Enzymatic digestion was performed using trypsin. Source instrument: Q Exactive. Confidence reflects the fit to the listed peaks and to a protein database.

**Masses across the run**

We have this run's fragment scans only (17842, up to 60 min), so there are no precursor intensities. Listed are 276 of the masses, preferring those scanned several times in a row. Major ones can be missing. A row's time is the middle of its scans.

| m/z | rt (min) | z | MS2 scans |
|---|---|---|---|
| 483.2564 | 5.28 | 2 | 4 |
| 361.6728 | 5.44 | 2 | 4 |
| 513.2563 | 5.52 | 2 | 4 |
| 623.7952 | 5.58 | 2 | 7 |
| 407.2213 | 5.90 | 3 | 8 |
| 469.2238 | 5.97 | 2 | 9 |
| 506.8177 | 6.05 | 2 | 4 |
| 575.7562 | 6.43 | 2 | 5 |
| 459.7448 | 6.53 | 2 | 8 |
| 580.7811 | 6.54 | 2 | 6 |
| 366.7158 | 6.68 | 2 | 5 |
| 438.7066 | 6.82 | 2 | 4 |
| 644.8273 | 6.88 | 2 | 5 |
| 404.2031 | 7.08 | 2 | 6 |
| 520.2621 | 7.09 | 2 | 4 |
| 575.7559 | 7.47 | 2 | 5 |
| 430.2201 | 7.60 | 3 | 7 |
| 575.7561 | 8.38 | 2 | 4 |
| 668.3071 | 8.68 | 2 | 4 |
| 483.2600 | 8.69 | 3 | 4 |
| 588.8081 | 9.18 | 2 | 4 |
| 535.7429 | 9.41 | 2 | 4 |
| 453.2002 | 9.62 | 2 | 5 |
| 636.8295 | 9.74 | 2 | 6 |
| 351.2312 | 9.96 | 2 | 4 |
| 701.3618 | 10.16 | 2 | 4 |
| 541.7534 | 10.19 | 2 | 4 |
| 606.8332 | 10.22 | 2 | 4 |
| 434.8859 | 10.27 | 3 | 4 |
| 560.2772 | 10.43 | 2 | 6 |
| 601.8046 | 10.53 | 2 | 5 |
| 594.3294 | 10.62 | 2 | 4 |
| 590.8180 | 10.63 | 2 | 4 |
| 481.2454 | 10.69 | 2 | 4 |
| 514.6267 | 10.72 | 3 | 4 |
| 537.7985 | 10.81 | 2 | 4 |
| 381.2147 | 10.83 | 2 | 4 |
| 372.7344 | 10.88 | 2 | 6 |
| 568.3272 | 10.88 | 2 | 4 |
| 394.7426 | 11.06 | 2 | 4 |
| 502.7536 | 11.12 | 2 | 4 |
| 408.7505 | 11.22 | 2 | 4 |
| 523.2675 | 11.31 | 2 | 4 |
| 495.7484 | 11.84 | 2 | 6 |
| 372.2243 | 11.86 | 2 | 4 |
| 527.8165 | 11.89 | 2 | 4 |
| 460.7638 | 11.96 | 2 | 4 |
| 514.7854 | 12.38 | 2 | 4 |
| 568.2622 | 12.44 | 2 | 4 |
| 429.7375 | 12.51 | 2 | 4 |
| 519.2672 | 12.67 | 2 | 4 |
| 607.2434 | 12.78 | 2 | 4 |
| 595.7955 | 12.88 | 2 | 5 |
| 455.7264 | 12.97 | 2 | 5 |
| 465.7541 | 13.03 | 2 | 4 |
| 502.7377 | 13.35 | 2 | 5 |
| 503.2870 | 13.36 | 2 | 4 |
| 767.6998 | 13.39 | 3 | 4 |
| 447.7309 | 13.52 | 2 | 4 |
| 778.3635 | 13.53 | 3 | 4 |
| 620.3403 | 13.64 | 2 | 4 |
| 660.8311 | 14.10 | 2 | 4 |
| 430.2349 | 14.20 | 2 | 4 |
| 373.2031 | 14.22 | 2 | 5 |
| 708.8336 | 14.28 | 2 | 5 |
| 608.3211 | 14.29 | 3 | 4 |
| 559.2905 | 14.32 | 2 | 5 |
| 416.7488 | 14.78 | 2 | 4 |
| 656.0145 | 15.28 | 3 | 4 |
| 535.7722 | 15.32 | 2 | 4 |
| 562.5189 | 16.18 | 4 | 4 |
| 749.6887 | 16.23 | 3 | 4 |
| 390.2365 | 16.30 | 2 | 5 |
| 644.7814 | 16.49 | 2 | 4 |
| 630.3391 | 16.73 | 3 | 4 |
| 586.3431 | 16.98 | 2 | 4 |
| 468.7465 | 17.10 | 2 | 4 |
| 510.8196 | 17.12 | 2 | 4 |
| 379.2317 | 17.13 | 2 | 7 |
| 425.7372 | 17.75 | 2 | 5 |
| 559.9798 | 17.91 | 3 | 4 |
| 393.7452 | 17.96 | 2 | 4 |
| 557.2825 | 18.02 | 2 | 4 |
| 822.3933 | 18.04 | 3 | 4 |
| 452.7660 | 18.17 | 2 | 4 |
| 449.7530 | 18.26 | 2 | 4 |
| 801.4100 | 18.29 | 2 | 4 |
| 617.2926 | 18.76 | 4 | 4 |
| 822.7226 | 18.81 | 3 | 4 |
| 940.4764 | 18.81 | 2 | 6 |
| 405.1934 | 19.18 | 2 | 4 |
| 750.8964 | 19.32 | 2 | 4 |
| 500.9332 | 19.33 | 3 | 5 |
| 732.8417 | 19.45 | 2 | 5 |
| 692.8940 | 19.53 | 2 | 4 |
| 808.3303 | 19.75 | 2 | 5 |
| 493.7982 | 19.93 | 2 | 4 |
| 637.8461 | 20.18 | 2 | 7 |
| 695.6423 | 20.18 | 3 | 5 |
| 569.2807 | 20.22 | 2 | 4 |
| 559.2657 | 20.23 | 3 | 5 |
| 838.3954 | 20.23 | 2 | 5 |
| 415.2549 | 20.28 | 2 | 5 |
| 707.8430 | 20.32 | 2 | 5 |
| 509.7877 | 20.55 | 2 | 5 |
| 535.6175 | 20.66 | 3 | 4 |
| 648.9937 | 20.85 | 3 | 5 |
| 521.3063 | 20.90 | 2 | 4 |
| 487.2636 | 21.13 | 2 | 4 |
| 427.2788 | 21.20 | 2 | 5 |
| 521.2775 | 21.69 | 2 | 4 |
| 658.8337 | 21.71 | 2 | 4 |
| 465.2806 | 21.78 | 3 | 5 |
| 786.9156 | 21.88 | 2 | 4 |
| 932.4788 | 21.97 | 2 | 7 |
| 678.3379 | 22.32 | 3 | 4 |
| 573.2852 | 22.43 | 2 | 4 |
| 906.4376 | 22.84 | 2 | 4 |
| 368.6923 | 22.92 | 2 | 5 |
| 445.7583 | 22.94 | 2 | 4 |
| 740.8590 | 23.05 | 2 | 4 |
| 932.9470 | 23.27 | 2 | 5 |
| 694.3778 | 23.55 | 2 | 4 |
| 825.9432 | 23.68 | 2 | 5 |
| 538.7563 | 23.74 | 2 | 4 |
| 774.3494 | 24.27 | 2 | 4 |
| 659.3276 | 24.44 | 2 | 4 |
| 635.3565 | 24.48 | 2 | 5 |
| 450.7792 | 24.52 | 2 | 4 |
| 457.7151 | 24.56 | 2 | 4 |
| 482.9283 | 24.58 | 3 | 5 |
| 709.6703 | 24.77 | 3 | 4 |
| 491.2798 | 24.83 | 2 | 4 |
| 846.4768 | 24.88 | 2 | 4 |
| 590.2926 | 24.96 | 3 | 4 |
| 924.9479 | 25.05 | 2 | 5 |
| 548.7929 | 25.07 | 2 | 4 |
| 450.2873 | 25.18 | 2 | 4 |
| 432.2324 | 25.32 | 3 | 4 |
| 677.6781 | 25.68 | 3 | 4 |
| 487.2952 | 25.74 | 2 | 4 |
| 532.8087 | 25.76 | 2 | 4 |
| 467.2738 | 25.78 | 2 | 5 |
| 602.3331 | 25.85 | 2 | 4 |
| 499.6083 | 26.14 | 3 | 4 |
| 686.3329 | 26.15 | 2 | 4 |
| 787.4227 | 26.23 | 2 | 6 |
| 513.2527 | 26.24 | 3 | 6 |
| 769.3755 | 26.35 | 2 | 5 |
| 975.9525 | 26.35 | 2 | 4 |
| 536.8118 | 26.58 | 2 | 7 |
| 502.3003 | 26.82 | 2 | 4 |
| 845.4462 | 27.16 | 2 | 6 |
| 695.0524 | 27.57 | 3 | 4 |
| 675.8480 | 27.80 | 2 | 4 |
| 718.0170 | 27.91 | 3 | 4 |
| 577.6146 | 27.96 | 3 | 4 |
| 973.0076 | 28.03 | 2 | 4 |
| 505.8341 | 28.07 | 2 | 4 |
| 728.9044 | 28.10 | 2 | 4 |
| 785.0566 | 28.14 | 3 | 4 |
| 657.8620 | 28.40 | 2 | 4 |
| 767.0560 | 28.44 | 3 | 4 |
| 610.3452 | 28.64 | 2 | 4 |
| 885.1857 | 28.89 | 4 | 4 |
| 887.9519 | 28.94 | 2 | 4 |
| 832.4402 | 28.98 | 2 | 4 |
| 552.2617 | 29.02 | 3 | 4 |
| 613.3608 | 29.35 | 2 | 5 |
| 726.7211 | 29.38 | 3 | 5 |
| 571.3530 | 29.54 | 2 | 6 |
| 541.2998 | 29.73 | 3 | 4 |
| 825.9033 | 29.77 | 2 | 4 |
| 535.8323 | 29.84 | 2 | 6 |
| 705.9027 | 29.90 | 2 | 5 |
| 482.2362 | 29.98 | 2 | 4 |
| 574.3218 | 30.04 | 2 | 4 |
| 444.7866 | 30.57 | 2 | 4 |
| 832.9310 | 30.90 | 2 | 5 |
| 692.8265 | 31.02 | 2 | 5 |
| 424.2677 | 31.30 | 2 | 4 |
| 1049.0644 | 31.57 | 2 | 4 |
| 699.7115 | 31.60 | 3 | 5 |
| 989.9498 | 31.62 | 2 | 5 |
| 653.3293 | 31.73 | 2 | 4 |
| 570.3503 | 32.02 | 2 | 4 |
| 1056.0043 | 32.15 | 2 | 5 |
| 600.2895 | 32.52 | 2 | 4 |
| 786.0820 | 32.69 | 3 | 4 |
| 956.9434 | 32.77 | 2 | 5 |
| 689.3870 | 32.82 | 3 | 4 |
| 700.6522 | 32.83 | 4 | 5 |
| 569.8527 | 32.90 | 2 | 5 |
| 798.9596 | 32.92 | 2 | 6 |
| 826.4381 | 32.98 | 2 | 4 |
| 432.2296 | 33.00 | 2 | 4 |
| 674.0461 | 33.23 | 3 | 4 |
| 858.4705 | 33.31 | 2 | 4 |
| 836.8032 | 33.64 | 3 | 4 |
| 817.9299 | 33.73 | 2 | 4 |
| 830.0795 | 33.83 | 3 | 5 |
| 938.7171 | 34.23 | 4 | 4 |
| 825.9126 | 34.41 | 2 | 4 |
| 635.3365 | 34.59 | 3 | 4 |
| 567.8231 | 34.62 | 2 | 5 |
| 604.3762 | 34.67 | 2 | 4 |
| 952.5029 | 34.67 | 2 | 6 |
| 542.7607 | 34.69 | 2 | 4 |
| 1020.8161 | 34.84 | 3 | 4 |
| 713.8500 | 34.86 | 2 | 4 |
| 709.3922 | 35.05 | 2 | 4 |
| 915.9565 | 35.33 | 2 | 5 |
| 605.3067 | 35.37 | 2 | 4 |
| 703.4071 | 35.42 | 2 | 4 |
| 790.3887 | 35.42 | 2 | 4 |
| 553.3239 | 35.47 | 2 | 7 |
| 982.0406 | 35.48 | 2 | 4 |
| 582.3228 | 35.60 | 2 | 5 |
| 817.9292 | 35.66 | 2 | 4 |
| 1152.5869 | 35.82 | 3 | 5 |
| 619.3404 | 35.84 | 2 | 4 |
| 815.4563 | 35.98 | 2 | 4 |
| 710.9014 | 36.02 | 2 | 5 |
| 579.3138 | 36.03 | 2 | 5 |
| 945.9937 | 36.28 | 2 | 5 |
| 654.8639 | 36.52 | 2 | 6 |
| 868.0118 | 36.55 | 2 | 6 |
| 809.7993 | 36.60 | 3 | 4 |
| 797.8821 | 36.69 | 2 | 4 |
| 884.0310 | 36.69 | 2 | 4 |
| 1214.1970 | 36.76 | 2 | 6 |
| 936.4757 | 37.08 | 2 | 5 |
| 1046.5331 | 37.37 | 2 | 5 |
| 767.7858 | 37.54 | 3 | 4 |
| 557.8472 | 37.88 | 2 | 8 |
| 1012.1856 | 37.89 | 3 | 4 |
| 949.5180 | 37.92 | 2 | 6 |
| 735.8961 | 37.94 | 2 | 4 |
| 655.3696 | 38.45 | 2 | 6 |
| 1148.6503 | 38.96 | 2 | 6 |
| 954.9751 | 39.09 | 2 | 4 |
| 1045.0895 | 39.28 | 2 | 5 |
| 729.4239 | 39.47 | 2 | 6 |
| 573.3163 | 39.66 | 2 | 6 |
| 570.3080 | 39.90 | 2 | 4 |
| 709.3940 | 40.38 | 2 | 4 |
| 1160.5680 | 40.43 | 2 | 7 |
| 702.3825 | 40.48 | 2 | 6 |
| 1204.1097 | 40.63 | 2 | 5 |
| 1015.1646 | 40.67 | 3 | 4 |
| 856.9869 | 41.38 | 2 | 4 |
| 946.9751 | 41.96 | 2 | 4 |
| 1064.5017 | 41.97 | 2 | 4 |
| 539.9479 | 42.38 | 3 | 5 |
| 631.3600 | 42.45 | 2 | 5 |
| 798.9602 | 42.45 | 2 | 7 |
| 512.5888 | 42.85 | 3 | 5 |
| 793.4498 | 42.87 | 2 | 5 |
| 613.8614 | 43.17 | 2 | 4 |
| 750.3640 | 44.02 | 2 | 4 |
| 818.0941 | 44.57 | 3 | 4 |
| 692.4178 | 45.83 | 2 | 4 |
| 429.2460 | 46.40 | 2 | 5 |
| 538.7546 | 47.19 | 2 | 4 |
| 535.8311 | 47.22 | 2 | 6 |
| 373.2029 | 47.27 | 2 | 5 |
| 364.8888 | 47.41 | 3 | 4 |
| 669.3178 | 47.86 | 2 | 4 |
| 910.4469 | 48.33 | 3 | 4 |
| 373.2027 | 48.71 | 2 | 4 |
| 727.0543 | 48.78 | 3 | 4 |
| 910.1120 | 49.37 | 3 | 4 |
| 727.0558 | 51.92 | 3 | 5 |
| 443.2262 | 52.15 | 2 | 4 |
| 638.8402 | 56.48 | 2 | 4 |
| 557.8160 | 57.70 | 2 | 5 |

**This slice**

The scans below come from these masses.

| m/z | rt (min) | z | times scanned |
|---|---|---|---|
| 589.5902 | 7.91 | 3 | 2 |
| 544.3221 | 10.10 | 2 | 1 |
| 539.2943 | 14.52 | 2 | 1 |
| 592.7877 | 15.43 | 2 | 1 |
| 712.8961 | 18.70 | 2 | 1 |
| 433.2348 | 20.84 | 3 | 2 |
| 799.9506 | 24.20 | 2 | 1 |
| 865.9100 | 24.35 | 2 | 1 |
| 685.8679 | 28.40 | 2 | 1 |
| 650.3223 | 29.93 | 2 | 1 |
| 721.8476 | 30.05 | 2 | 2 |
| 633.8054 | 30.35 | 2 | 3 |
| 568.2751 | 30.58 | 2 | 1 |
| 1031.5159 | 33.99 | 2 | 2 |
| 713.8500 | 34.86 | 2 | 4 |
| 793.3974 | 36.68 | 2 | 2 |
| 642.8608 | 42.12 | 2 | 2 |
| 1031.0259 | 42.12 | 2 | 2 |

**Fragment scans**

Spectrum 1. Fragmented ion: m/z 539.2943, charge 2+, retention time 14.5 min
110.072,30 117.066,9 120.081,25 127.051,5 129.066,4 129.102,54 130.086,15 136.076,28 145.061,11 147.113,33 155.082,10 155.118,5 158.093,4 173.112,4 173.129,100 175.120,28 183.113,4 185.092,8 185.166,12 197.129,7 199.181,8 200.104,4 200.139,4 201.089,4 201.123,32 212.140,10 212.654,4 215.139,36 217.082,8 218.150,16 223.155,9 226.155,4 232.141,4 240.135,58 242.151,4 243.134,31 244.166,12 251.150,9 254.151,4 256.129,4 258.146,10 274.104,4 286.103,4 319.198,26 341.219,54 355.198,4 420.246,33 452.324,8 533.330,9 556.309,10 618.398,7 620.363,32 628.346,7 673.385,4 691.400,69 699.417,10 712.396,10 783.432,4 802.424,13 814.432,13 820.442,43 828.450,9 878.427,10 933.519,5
Peptide: GSLEASITTAK [0.99]
Peak annotations: 117.066 a2, 127.051 b2-H2O, 129.102 y1-H2O, 130.086 y1-NH3, 145.061 b2, 147.113 y1, 200.139 y2-H2O, 201.123 y2-NH3, 218.150 y2, 240.135 b3-H2O, 258.146 b3, 319.198 y3, 420.246 y4, 533.330 y5, 620.363 y6, 673.385 y7-H2O, 691.400 y7, 802.424 y8-H2O, 820.442 y8, 933.519 y9

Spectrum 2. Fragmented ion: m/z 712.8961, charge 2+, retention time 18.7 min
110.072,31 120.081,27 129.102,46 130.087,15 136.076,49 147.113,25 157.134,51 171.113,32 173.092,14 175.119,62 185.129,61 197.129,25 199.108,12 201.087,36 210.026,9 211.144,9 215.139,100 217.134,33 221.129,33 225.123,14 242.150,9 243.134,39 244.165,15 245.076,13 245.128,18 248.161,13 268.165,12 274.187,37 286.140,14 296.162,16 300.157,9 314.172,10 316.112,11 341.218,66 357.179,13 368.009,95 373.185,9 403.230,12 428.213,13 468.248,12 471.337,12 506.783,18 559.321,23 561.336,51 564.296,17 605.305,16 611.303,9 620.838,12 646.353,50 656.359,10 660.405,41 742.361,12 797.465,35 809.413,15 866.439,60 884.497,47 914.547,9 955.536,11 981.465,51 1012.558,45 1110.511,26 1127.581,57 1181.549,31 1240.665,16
Peptide: no peptide assigned

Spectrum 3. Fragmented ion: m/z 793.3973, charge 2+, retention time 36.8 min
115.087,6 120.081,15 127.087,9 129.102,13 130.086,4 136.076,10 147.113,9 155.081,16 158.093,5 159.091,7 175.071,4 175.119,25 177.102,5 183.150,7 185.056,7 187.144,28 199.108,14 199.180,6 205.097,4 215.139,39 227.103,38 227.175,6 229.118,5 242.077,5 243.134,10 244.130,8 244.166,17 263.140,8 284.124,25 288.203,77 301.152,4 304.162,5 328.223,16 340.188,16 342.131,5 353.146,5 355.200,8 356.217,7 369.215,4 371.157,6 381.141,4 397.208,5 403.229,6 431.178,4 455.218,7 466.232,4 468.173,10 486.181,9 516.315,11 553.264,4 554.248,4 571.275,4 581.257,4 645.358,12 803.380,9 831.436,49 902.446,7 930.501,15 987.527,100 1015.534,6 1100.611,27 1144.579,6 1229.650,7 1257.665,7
Peptide: N[+0.9840]SGPELGVWELDLR [0.98]
Peak annotations: 127.087 int(GP-CO), 155.081 int(GP), 158.093 y1-NH3, 159.091 imm(W), 175.071 a2, 175.119 y1, 185.056 b2-H2O, 199.108 int(PE-CO), 215.139 int(EL-CO), 227.103 int(PE), 229.118 int(LD), 242.077 b3-H2O, 243.134 int(EL), 284.124 int(GPE), 288.203 y2, 340.188 int(PEL), 371.157 int(SGPE), 397.208 int(GPEL), 403.229 y3, 468.173 b5-H2O, 486.181 b5, 516.315 y4, 581.257 b6-H2O, 645.358 y5, 831.436 y6, 930.501 y7, 987.527 y8, 1100.611 y9, 1229.650 y10

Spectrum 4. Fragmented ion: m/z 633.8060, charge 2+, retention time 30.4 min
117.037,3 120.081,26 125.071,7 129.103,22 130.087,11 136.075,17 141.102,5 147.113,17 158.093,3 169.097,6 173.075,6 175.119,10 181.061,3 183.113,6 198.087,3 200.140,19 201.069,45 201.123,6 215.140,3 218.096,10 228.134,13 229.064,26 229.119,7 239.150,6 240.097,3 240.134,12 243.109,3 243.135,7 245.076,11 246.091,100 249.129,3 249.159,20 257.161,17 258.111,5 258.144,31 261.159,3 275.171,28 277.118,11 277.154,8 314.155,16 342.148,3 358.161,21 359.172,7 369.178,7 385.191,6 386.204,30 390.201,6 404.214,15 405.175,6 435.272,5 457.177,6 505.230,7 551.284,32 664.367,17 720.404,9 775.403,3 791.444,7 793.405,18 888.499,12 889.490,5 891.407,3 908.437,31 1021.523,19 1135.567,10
Peptide: MNLDELFEQK [0.99]
Peak annotations: 120.081 imm(F), 129.103 y1-H2O, 130.087 y1-NH3, 147.113 y1, 200.140 int(NL-CO), 201.123 int(LD-CO), 215.140 int(EL-CO), 218.096 a2, 228.134 int(NL), 229.064 b2-NH3, 229.119 int(LD), 240.097 int(EQ-H2O), 243.135 int(EL), 245.076 int(DE), 246.091 b2, 257.161 y2-H2O, 258.111 int(EQ), 258.144 y2-NH3, 261.159 int(LF), 275.171 y2, 277.118 int(FE), 342.148 b3-NH3, 358.161 int(LDE), 359.172 b3, 386.204 y3-H2O, 390.201 int(ELF), 404.214 y3, 405.175 int(FEQ), 457.177 b4-NH3, 505.230 int(DELF), 551.284 y4, 664.367 y5, 775.403 y6-H2O, 793.405 y6, 891.407 y7-NH3, 908.437 y7, 1021.523 y8, 1135.567 y9

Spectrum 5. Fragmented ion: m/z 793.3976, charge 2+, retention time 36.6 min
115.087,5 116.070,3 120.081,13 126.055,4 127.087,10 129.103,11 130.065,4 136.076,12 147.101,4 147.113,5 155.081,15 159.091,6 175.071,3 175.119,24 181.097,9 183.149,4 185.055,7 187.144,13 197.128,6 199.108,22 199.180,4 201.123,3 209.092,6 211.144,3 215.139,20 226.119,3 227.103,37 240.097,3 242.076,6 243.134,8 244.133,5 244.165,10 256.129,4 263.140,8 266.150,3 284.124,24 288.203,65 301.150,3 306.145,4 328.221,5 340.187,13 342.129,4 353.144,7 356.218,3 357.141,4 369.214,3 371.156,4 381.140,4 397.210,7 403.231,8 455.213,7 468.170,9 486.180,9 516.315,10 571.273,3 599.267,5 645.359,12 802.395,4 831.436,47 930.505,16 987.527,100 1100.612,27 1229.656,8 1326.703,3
The same precursor as scan 3 and at about the same time. The peaks in common include scan 3's y3, y4, y5, y6, y7, y8, y9 and y10.
Peptide: N[+0.9840]SGPELGVWELDLR [0.98]
Peak annotations: 127.087 int(GP-CO), 155.081 int(GP), 159.091 imm(W), 175.071 a2, 175.119 y1, 185.055 b2-H2O, 199.108 int(PE-CO), 209.092 int(PE-H2O), 215.139 int(EL-CO), 227.103 int(PE), 242.076 b3-H2O, 243.134 int(EL), 284.124 int(GPE), 288.203 y2, 340.187 int(PEL), 357.141 b4, 371.156 int(SGPE), 397.210 int(GPEL), 403.231 y3, 468.170 b5-H2O, 486.180 b5, 516.315 y4, 571.273 a6, 599.267 b6, 645.359 y5, 831.436 y6, 930.505 y7, 987.527 y8, 1100.612 y9, 1229.656 y10, 1326.703 y11

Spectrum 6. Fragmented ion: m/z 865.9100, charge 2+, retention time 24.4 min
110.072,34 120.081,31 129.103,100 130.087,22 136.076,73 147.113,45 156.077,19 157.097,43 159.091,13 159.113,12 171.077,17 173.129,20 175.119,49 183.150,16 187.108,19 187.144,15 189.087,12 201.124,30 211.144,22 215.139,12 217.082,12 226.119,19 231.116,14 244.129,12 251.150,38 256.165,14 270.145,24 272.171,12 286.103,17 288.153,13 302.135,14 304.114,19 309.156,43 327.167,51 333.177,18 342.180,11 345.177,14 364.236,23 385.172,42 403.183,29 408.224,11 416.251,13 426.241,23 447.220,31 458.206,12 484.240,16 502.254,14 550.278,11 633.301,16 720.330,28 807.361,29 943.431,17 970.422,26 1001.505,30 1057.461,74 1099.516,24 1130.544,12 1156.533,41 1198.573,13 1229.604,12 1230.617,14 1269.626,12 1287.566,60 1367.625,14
Peptide: GVSTVMVSYSSWNGEK [0.99]
Peak annotations: 129.103 a2, 130.087 y1-NH3, 136.076 imm(Y), 147.113 y1, 157.097 b2, 159.091 imm(W), 159.113 int(VS-CO), 171.077 int(ST-H2O), 173.129 int(TV-CO), 187.108 int(VS), 189.087 int(ST), 201.124 int(TV), 226.119 b3-H2O, 231.116 int(VM), 244.129 b3, 270.145 int(VST-H2O), 288.153 int(VST), 327.167 b4-H2O, 333.177 y3, 345.177 b4, 447.220 y4, 633.301 y5, 720.330 y6, 807.361 y7, 970.422 y8, 1057.461 y9, 1156.533 y10, 1287.566 y11

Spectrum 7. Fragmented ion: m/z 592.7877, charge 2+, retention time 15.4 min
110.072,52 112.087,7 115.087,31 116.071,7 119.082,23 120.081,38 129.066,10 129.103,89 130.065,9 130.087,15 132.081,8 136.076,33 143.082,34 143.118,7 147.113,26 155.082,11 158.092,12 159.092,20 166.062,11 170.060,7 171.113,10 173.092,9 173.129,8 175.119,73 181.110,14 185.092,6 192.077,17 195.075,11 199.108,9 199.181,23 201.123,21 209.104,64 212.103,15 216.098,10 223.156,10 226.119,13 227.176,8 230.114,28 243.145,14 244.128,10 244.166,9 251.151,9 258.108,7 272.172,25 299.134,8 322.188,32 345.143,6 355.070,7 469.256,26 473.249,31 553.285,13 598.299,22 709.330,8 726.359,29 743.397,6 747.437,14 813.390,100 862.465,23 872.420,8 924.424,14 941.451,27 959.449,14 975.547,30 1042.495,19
Peptide: AATQSQEFFR [0.99]
Peak annotations: 112.087 imm(R-NH3), 115.087 a2, 120.081 imm(F), 143.082 b2, 158.092 y1-NH3, 175.119 y1, 226.119 b3-H2O, 244.128 b3, 322.188 y2, 345.143 int(SQE), 469.256 y3, 598.299 y4, 709.330 y5-NH3, 726.359 y5, 813.390 y6, 924.424 y7-NH3, 941.451 y7, 1042.495 y8

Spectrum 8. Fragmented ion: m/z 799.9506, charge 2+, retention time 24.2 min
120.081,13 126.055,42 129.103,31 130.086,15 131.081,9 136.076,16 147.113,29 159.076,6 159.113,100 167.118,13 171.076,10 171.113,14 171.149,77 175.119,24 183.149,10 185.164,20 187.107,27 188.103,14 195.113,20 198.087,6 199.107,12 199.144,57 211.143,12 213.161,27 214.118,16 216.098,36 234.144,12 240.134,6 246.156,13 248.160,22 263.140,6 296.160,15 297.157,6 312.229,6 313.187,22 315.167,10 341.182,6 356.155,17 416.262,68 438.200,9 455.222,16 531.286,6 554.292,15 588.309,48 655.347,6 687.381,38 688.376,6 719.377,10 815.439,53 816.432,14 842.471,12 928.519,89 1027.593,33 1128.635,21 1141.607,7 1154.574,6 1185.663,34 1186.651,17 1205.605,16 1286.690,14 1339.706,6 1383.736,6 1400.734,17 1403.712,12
Peptide: VVNTGTVLQVGDGIAR [0.99]
Peak annotations: 131.081 int(TG-CO), 159.076 int(TG), 171.113 int(GI), 171.149 a2, 175.119 y1, 185.164 int(VL-CO), 188.103 int(NT-CO), 198.087 int(NT-H2O), 199.144 b2, 213.161 int(VL), 214.118 int(VN), 216.098 int(NT), 246.156 y2, 296.160 b3-NH3, 297.157 int(VNT-H2O), 313.187 b3, 315.167 int(VNT), 416.262 y4, 531.286 y5, 554.292 b6-H2O, 588.309 y6, 687.381 y7, 815.439 y8, 928.519 y9, 1027.593 y10, 1128.635 y11, 1185.663 y12

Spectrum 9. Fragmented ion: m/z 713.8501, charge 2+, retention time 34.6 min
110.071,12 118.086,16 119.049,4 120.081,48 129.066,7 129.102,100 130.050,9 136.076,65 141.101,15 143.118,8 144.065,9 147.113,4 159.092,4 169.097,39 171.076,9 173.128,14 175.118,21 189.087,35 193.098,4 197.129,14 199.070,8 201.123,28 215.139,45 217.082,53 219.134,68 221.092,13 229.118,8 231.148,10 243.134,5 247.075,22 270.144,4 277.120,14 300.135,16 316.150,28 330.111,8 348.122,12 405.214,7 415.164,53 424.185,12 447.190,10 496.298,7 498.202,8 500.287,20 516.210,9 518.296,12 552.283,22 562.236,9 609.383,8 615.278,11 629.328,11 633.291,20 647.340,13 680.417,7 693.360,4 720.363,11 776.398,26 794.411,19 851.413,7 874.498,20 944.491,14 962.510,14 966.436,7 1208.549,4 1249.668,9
Peptide: EIKFEFPAMDTV [0.99]
Peak annotations: 118.086 y1, 120.081 imm(F), 201.123 y2-H2O, 215.139 a2, 219.134 y2, 243.134 b2, 300.135 int(PAM), 316.150 y3-H2O, 330.111 int(MDT-H2O), 348.122 int(MDT), 405.214 int(KFE), 415.164 int(PAMD), 424.185 int(FEF), 447.190 y4-H2O, 500.287 b4-H2O, 516.210 int(PAMDT), 518.296 b4, 552.283 int(KFEF), 615.278 y6-H2O, 629.328 b5-H2O, 633.291 y6, 647.340 b5, 776.398 b6-H2O, 794.411 b6, 944.491 b8-H2O

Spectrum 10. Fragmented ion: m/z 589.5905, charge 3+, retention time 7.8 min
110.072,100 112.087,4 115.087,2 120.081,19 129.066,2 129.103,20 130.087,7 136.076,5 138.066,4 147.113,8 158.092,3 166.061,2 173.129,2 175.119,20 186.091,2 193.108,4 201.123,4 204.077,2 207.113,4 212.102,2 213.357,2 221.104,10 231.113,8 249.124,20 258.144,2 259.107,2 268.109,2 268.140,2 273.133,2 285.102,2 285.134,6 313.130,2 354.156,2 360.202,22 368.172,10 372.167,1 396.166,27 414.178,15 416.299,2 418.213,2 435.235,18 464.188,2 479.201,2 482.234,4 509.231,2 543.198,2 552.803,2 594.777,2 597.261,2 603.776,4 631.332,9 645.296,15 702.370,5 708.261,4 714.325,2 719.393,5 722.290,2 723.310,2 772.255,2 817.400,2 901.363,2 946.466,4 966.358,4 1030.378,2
Peptide: EFHM[+15.9949]QDEDAGRPYR [0.90]
Peak annotations: 110.072 imm(H), 112.087 imm(R-NH3), 120.081 imm(F), 129.066 int(AG), 136.076 imm(Y), 158.092 y1-NH3, 175.119 y1, 249.124 a2, 259.107 b2-H2O, 285.102 int(HM[+15.9949]), 285.134 int(FH), 360.202 y6++, 396.166 b3-H2O, 414.178 b3, 418.213 y3-NH3, 435.235 y3, 482.234 y8++, 543.198 b4-H2O, 594.777 y10-H2O++, 603.776 y10++, 631.332 y5-NH3, 702.370 y6-NH3, 719.393 y6, 817.400 y7-NH3

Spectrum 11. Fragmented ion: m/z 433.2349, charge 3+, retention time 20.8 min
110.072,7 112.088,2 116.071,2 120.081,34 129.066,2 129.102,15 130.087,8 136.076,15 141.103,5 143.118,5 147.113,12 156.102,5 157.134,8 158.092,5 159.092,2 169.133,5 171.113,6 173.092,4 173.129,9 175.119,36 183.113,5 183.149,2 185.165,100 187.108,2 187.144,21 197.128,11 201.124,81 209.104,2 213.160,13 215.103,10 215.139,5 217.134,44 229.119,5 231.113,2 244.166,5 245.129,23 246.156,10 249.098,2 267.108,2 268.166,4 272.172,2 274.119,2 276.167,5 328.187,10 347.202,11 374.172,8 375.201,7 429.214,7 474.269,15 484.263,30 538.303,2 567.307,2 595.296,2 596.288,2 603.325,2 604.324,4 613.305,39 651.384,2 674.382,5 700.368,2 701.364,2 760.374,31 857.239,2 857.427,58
Peptide: LIDVPFEHATR [0.99]
Peak annotations: 110.072 imm(H), 112.088 imm(R-NH3), 120.081 imm(F), 158.092 y1-NH3, 175.119 y1, 276.167 y2, 328.187 int(IDV), 347.202 y3, 374.172 int(PFE), 429.214 y7++, 484.263 y4, 595.296 y5-H2O, 613.305 y5, 760.374 y6, 857.427 y7

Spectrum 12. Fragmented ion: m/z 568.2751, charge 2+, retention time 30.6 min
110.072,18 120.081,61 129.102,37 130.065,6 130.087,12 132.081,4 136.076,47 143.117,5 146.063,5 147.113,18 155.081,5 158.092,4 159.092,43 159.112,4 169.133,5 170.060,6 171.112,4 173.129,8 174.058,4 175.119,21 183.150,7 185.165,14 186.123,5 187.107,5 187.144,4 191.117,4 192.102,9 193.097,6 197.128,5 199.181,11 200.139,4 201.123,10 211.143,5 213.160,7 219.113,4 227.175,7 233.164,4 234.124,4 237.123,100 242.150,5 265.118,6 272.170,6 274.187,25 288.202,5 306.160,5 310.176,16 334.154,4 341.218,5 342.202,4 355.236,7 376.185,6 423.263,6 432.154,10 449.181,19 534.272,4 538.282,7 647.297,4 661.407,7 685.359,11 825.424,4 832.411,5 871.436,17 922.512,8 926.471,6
Peptide: TYWFDIYK [0.90]
Peak annotations: 120.081 imm(F), 129.102 y1-H2O, 130.087 y1-NH3, 136.076 imm(Y), 147.113 y1, 159.092 imm(W), 237.123 a2, 265.118 b2, 306.160 int(WF-CO), 310.176 y2, 334.154 int(WF), 376.185 int(FDI), 423.263 y3, 449.181 int(WFD), 538.282 y4, 685.359 y5, 871.436 y6

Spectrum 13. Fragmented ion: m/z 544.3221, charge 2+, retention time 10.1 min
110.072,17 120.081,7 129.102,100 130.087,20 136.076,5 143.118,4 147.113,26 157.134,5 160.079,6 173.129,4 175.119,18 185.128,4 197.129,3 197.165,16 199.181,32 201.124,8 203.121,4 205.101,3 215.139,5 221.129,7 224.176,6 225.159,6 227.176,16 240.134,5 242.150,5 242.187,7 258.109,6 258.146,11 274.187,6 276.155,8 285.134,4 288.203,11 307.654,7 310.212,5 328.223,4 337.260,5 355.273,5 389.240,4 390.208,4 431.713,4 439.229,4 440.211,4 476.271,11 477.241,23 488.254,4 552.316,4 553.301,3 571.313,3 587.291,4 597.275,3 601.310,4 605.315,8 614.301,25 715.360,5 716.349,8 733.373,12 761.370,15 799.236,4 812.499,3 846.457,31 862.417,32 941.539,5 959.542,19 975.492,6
Peptide: KLIQESLEK [0.99]
Peak annotations: 129.102 y1-H2O, 130.087 y1-NH3, 147.113 y1, 224.176 b2-H2O, 225.159 b2-NH3, 242.187 b2, 258.146 y2-H2O, 276.155 y2, 337.260 b3-H2O, 355.273 b3, 389.240 y3, 476.271 y4, 605.315 y5, 715.360 y6-H2O, 716.349 y6-NH3, 733.373 y6, 846.457 y7, 941.539 b8, 959.542 y8

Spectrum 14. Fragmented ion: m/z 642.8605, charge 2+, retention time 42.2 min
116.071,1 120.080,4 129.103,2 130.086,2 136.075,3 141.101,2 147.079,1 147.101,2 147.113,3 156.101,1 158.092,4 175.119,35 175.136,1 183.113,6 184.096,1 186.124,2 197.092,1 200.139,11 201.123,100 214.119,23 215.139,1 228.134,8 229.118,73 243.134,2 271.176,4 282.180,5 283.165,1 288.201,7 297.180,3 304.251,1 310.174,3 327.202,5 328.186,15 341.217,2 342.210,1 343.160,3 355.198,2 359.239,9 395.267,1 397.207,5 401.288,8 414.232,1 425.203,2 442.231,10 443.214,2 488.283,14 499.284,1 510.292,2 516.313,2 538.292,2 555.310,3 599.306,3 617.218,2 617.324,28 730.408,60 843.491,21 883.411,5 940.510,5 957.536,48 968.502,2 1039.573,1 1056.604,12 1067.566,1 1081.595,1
Peptide: no peptide assigned

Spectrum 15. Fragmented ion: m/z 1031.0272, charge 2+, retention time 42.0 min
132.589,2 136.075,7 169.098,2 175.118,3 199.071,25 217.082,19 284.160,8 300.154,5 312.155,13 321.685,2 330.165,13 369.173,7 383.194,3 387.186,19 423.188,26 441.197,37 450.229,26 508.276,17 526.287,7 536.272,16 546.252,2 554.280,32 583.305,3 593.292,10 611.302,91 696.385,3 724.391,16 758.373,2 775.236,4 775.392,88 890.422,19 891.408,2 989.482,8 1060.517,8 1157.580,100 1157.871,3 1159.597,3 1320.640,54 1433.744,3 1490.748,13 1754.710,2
Peptide: QISELGIYPAVDPLDSTSR [0.99]
Peak annotations: 136.075 imm(Y), 169.098 int(PA), 175.118 y1, 199.071 int(SE-H2O), 217.082 int(SE), 300.154 int(ELG), 312.155 b3-NH3, 330.165 int(ISE), 383.194 int(PAVD), 387.186 int(SELG), 441.197 b4-NH3, 450.229 y4, 554.280 b5-NH3, 611.302 b6-NH3, 724.391 b7-NH3, 758.373 y7-NH3, 775.392 y7, 890.422 y8, 989.482 y9, 1060.517 y10, 1157.580 y11, 1320.640 y12, 1433.744 y13, 1490.748 y14

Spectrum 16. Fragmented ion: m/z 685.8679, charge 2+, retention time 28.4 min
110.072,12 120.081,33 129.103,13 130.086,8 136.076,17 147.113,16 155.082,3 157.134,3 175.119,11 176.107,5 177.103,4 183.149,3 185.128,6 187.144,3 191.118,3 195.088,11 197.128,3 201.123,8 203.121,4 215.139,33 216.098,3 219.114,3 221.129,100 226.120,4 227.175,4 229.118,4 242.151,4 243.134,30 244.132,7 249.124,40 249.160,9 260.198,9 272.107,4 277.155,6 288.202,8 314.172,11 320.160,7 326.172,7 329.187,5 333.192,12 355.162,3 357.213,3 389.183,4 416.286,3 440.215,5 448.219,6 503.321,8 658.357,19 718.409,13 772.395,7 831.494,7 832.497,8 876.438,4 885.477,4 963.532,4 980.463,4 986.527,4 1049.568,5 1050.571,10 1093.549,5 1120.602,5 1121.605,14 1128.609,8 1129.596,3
Peptide: IEAATLNPIDWK [0.99]
Peak annotations: 129.103 y1-H2O, 130.086 y1-NH3, 147.113 y1, 215.139 a2, 243.134 b2, 314.172 b3, 326.172 int(PID), 333.192 y2, 357.213 int(AATL), 440.215 int(NPID), 448.219 y3, 658.357 y5, 772.395 y6, 885.477 y7, 986.527 y8, 1128.609 y10

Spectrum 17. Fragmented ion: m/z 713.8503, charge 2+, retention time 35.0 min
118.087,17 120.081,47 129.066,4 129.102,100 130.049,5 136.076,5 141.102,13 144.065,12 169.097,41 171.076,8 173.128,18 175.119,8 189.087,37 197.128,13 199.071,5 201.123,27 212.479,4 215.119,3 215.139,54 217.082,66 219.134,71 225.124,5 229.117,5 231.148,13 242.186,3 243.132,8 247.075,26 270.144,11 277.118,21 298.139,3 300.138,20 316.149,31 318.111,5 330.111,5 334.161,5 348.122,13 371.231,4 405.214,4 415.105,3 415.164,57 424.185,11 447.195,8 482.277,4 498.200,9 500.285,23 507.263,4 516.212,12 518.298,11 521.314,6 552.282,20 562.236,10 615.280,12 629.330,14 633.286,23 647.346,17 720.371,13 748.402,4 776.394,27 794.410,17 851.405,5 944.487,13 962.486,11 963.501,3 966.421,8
The same precursor as scan 9 and at about the same time. Recurring here: scan 9's b2, b4, b5, b6, y1, y2 and y6.
Peptide: EIKFEFPAMDTV [0.99]
Peak annotations: 118.087 y1, 120.081 imm(F), 141.102 int(PA-CO), 169.097 int(PA), 189.087 int(DT-CO), 199.071 int(DT-H2O), 201.123 y2-H2O, 215.139 a2, 217.082 int(DT), 219.134 y2, 225.124 b2-H2O, 242.186 int(IK), 243.132 b2, 247.075 int(MD), 277.118 int(FE), 300.138 int(PAM), 316.149 y3-H2O, 318.111 int(AMD), 330.111 int(MDT-H2O), 334.161 y3, 348.122 int(MDT), 371.231 b3, 405.214 int(KFE), 415.164 int(PAMD), 424.185 int(FEF), 447.195 y4-H2O, 500.285 b4-H2O, 516.212 int(PAMDT), 518.298 b4, 552.282 int(KFEF), 615.280 y6-H2O, 629.330 b5-H2O, 633.286 y6, 647.346 b5, 776.394 b6-H2O, 794.410 b6, 944.487 b8-H2O, 962.486 b8

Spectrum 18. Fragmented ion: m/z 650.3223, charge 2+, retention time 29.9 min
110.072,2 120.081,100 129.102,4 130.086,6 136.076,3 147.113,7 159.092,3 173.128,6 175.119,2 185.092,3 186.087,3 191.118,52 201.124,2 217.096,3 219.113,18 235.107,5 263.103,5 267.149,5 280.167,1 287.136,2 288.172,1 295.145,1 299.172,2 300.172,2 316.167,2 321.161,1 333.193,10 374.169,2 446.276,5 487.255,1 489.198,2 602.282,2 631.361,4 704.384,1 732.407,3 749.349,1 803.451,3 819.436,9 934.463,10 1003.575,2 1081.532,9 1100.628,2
Peptide: AFFDSTGQLWK [0.99]
Peak annotations: 120.081 imm(F), 129.102 y1-H2O, 130.086 y1-NH3, 147.113 y1, 159.092 imm(W), 186.087 int(GQ), 191.118 a2, 219.113 b2, 235.107 int(FD-CO), 263.103 int(FD), 267.149 int(FF-CO), 287.136 int(TGQ), 295.145 int(FF), 299.172 int(GQL), 300.172 int(LW), 316.167 y2-NH3, 333.193 y2, 374.169 int(STGQ), 446.276 y3, 631.361 y5, 732.407 y6, 819.436 y7, 934.463 y8, 1081.532 y9

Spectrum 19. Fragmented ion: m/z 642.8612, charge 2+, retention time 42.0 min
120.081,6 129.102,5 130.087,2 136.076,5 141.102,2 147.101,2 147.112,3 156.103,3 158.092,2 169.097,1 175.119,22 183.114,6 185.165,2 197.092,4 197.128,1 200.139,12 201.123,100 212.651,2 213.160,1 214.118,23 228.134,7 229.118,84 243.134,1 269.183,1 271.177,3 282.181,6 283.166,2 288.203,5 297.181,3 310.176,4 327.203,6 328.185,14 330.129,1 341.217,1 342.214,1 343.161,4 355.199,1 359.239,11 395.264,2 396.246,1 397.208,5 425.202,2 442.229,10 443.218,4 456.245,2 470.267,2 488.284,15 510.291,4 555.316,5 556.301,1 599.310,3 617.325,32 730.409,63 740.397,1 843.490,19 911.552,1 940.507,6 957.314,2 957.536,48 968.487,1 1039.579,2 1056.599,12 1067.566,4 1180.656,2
Peptide: unassigned

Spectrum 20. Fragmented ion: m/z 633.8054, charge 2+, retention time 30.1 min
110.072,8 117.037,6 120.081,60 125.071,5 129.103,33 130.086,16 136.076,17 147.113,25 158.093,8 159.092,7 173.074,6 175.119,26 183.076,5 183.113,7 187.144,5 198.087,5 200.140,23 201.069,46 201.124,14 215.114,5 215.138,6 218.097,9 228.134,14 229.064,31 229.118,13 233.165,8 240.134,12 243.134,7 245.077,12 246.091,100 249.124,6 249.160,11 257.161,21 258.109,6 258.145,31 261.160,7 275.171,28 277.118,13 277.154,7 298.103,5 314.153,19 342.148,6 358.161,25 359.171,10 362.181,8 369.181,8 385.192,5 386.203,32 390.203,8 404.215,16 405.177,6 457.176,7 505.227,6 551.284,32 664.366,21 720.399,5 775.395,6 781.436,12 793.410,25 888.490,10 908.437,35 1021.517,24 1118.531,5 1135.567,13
Same precursor as scan 4 and at about the same time. Recurring here: scan 4's y2, y3, y4, y5, y6, y7, y8 and y9.
Peptide: MNLDELFEQK [0.99]
Peak annotations: 120.081 imm(F), 129.103 y1-H2O, 130.086 y1-NH3, 147.113 y1, 200.140 int(NL-CO), 201.124 int(LD-CO), 215.138 int(EL-CO), 218.097 a2, 228.134 int(NL), 229.064 b2-NH3, 229.118 int(LD), 233.165 int(LF-CO), 243.134 int(EL), 245.077 int(DE), 246.091 b2, 249.124 int(FE-CO), 257.161 y2-H2O, 258.109 int(EQ), 258.145 y2-NH3, 261.160 int(LF), 275.171 y2, 277.118 int(FE), 342.148 b3-NH3, 358.161 int(LDE), 359.171 b3, 386.203 y3-H2O, 390.203 int(ELF), 404.215 y3, 405.177 int(FEQ), 457.176 b4-NH3, 505.227 int(DELF), 551.284 y4, 664.366 y5, 775.395 y6-H2O, 793.410 y6, 908.437 y7, 1021.517 y8, 1118.531 y9-NH3, 1135.567 y9

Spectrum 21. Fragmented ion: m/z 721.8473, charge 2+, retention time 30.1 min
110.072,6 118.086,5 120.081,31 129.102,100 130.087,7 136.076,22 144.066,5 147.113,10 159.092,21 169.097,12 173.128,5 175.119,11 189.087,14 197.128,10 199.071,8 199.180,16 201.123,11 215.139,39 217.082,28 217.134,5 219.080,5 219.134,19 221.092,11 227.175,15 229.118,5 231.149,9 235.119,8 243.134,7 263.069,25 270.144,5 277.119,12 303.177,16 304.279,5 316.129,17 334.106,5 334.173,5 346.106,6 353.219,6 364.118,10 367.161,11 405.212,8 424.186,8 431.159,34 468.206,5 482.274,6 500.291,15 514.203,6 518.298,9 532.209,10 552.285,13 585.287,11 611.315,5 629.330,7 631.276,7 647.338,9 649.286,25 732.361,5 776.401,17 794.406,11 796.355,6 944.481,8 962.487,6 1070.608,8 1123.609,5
Compared with scan 17, this peptide measures about 15.99 Da heavier. Recurring here: that scan's b2, b4, b5, b6, y1 and y2. Shifted by that mass: scan 17's y6 to 649.286.
Peptide: EIKFEFPAM[+15.9949]DTV [0.99]
Peak annotations: 118.086 y1, 120.081 imm(F), 201.123 y2-H2O, 215.139 a2, 219.134 y2, 243.134 b2, 334.106 int(AM[+15.9949]D), 346.106 int(M[+15.9949]DT-H2O), 353.219 b3-H2O, 364.118 int(M[+15.9949]DT), 405.212 int(KFE), 424.186 int(FEF), 431.159 int(PAM[+15.9949]D), 500.291 b4-H2O, 518.298 b4, 532.209 int(PAM[+15.9949]DT), 552.285 int(KFEF), 585.287 y6-CH4SO, 629.330 b5-H2O, 631.276 y6-H2O, 647.338 b5, 649.286 y6, 732.361 y7-CH4SO, 776.401 b6-H2O, 794.406 b6, 796.355 y7, 944.481 b8-H2O

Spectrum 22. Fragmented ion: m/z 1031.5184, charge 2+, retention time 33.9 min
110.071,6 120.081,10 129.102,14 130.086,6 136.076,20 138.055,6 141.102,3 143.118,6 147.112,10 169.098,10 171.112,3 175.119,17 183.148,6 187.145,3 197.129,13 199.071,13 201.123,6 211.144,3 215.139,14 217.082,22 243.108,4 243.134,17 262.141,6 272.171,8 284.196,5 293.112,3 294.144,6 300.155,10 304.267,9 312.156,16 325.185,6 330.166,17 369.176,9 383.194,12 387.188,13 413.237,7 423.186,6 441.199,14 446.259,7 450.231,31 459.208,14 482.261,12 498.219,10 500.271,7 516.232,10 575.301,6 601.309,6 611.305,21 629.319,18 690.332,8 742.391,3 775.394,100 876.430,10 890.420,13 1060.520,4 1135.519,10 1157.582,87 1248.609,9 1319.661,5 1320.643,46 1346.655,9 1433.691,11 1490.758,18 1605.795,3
Against scan 15, the neutral mass is about 0.98 Da heavier. Recurring here: that scan's y1, y4, y7, y8, y10, y11, y12 and y14.
Peptide: Q[+0.9840]ISELGIYPAVDPLDSTSR [0.99]
Peak annotations: 136.076 imm(Y), 141.102 int(PA-CO), 143.118 int(LG-CO), 169.098 int(PA), 171.112 int(LG), 175.119 y1, 183.148 int(PL-CO), 199.071 int(SE-H2O), 201.123 int(IS), 211.144 int(PL), 215.139 a2, 217.082 int(SE), 243.134 b2, 284.196 int(LGI), 300.155 int(ELG), 312.156 b3-H2O, 330.166 b3, 383.194 int(PAVD), 387.188 int(SELG), 413.237 int(ELGI), 441.199 b4-H2O, 450.231 y4, 459.208 b4, 611.305 b6-H2O, 629.319 b6, 742.391 b7, 775.394 y7, 890.420 y8, 1060.520 y10, 1157.582 y11, 1320.643 y12, 1490.758 y14

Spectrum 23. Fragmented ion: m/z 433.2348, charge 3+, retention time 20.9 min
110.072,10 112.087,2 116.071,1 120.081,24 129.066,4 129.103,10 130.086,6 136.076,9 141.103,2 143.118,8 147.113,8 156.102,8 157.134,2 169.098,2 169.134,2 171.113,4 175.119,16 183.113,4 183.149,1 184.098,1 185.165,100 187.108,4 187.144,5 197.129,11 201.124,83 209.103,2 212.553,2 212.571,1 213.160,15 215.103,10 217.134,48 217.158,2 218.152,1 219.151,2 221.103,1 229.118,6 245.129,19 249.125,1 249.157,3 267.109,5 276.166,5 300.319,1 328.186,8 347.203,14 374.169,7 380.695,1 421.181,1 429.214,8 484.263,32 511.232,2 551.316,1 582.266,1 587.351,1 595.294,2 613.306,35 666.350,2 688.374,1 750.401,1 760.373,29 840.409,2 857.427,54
The same precursor as scan 11 and at about the same time. Shared peaks include that scan's y1, y2, y3, y4, y5, y6, y7 and y7++.
Peptide: LIDVPFEHATR [0.99]
Peak annotations: 110.072 imm(H), 112.087 imm(R-NH3), 120.081 imm(F), 175.119 y1, 276.166 y2, 328.186 int(IDV), 347.203 y3, 374.169 int(PFE), 380.695 y6++, 429.214 y7++, 484.263 y4, 511.232 int(PFEH), 582.266 int(PFEHA), 595.294 y5-H2O, 613.306 y5, 760.373 y6, 857.427 y7

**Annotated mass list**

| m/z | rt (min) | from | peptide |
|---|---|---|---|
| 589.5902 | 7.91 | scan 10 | EFHM[+15.9949]QDEDAGRPYR |
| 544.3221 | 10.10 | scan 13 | KLIQESLEK |
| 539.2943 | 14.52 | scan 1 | GSLEASITTAK |
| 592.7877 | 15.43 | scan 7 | AATQSQEFFR |
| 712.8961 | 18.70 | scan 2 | unassigned |
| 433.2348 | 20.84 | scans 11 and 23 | LIDVPFEHATR |
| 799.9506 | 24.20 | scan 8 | VVNTGTVLQVGDGIAR |
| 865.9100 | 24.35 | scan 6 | GVSTVMVSYSSWNGEK |
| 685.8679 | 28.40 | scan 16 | IEAATLNPIDWK |
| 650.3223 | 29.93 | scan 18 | AFFDSTGQLWK |
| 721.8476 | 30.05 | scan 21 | EIKFEFPAM[+15.9949]DTV |
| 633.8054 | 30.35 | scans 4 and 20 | MNLDELFEQK |
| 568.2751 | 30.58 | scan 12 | TYWFDIYK |
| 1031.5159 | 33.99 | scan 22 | Q[+0.9840]ISELGIYPAVDPLDSTSR |
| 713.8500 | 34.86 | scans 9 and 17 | EIKFEFPAMDTV |
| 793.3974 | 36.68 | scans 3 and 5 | N[+0.9840]SGPELGVWELDLR |
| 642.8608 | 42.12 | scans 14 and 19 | unassigned |
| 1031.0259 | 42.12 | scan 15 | QISELGIYPAVDPLDSTSR |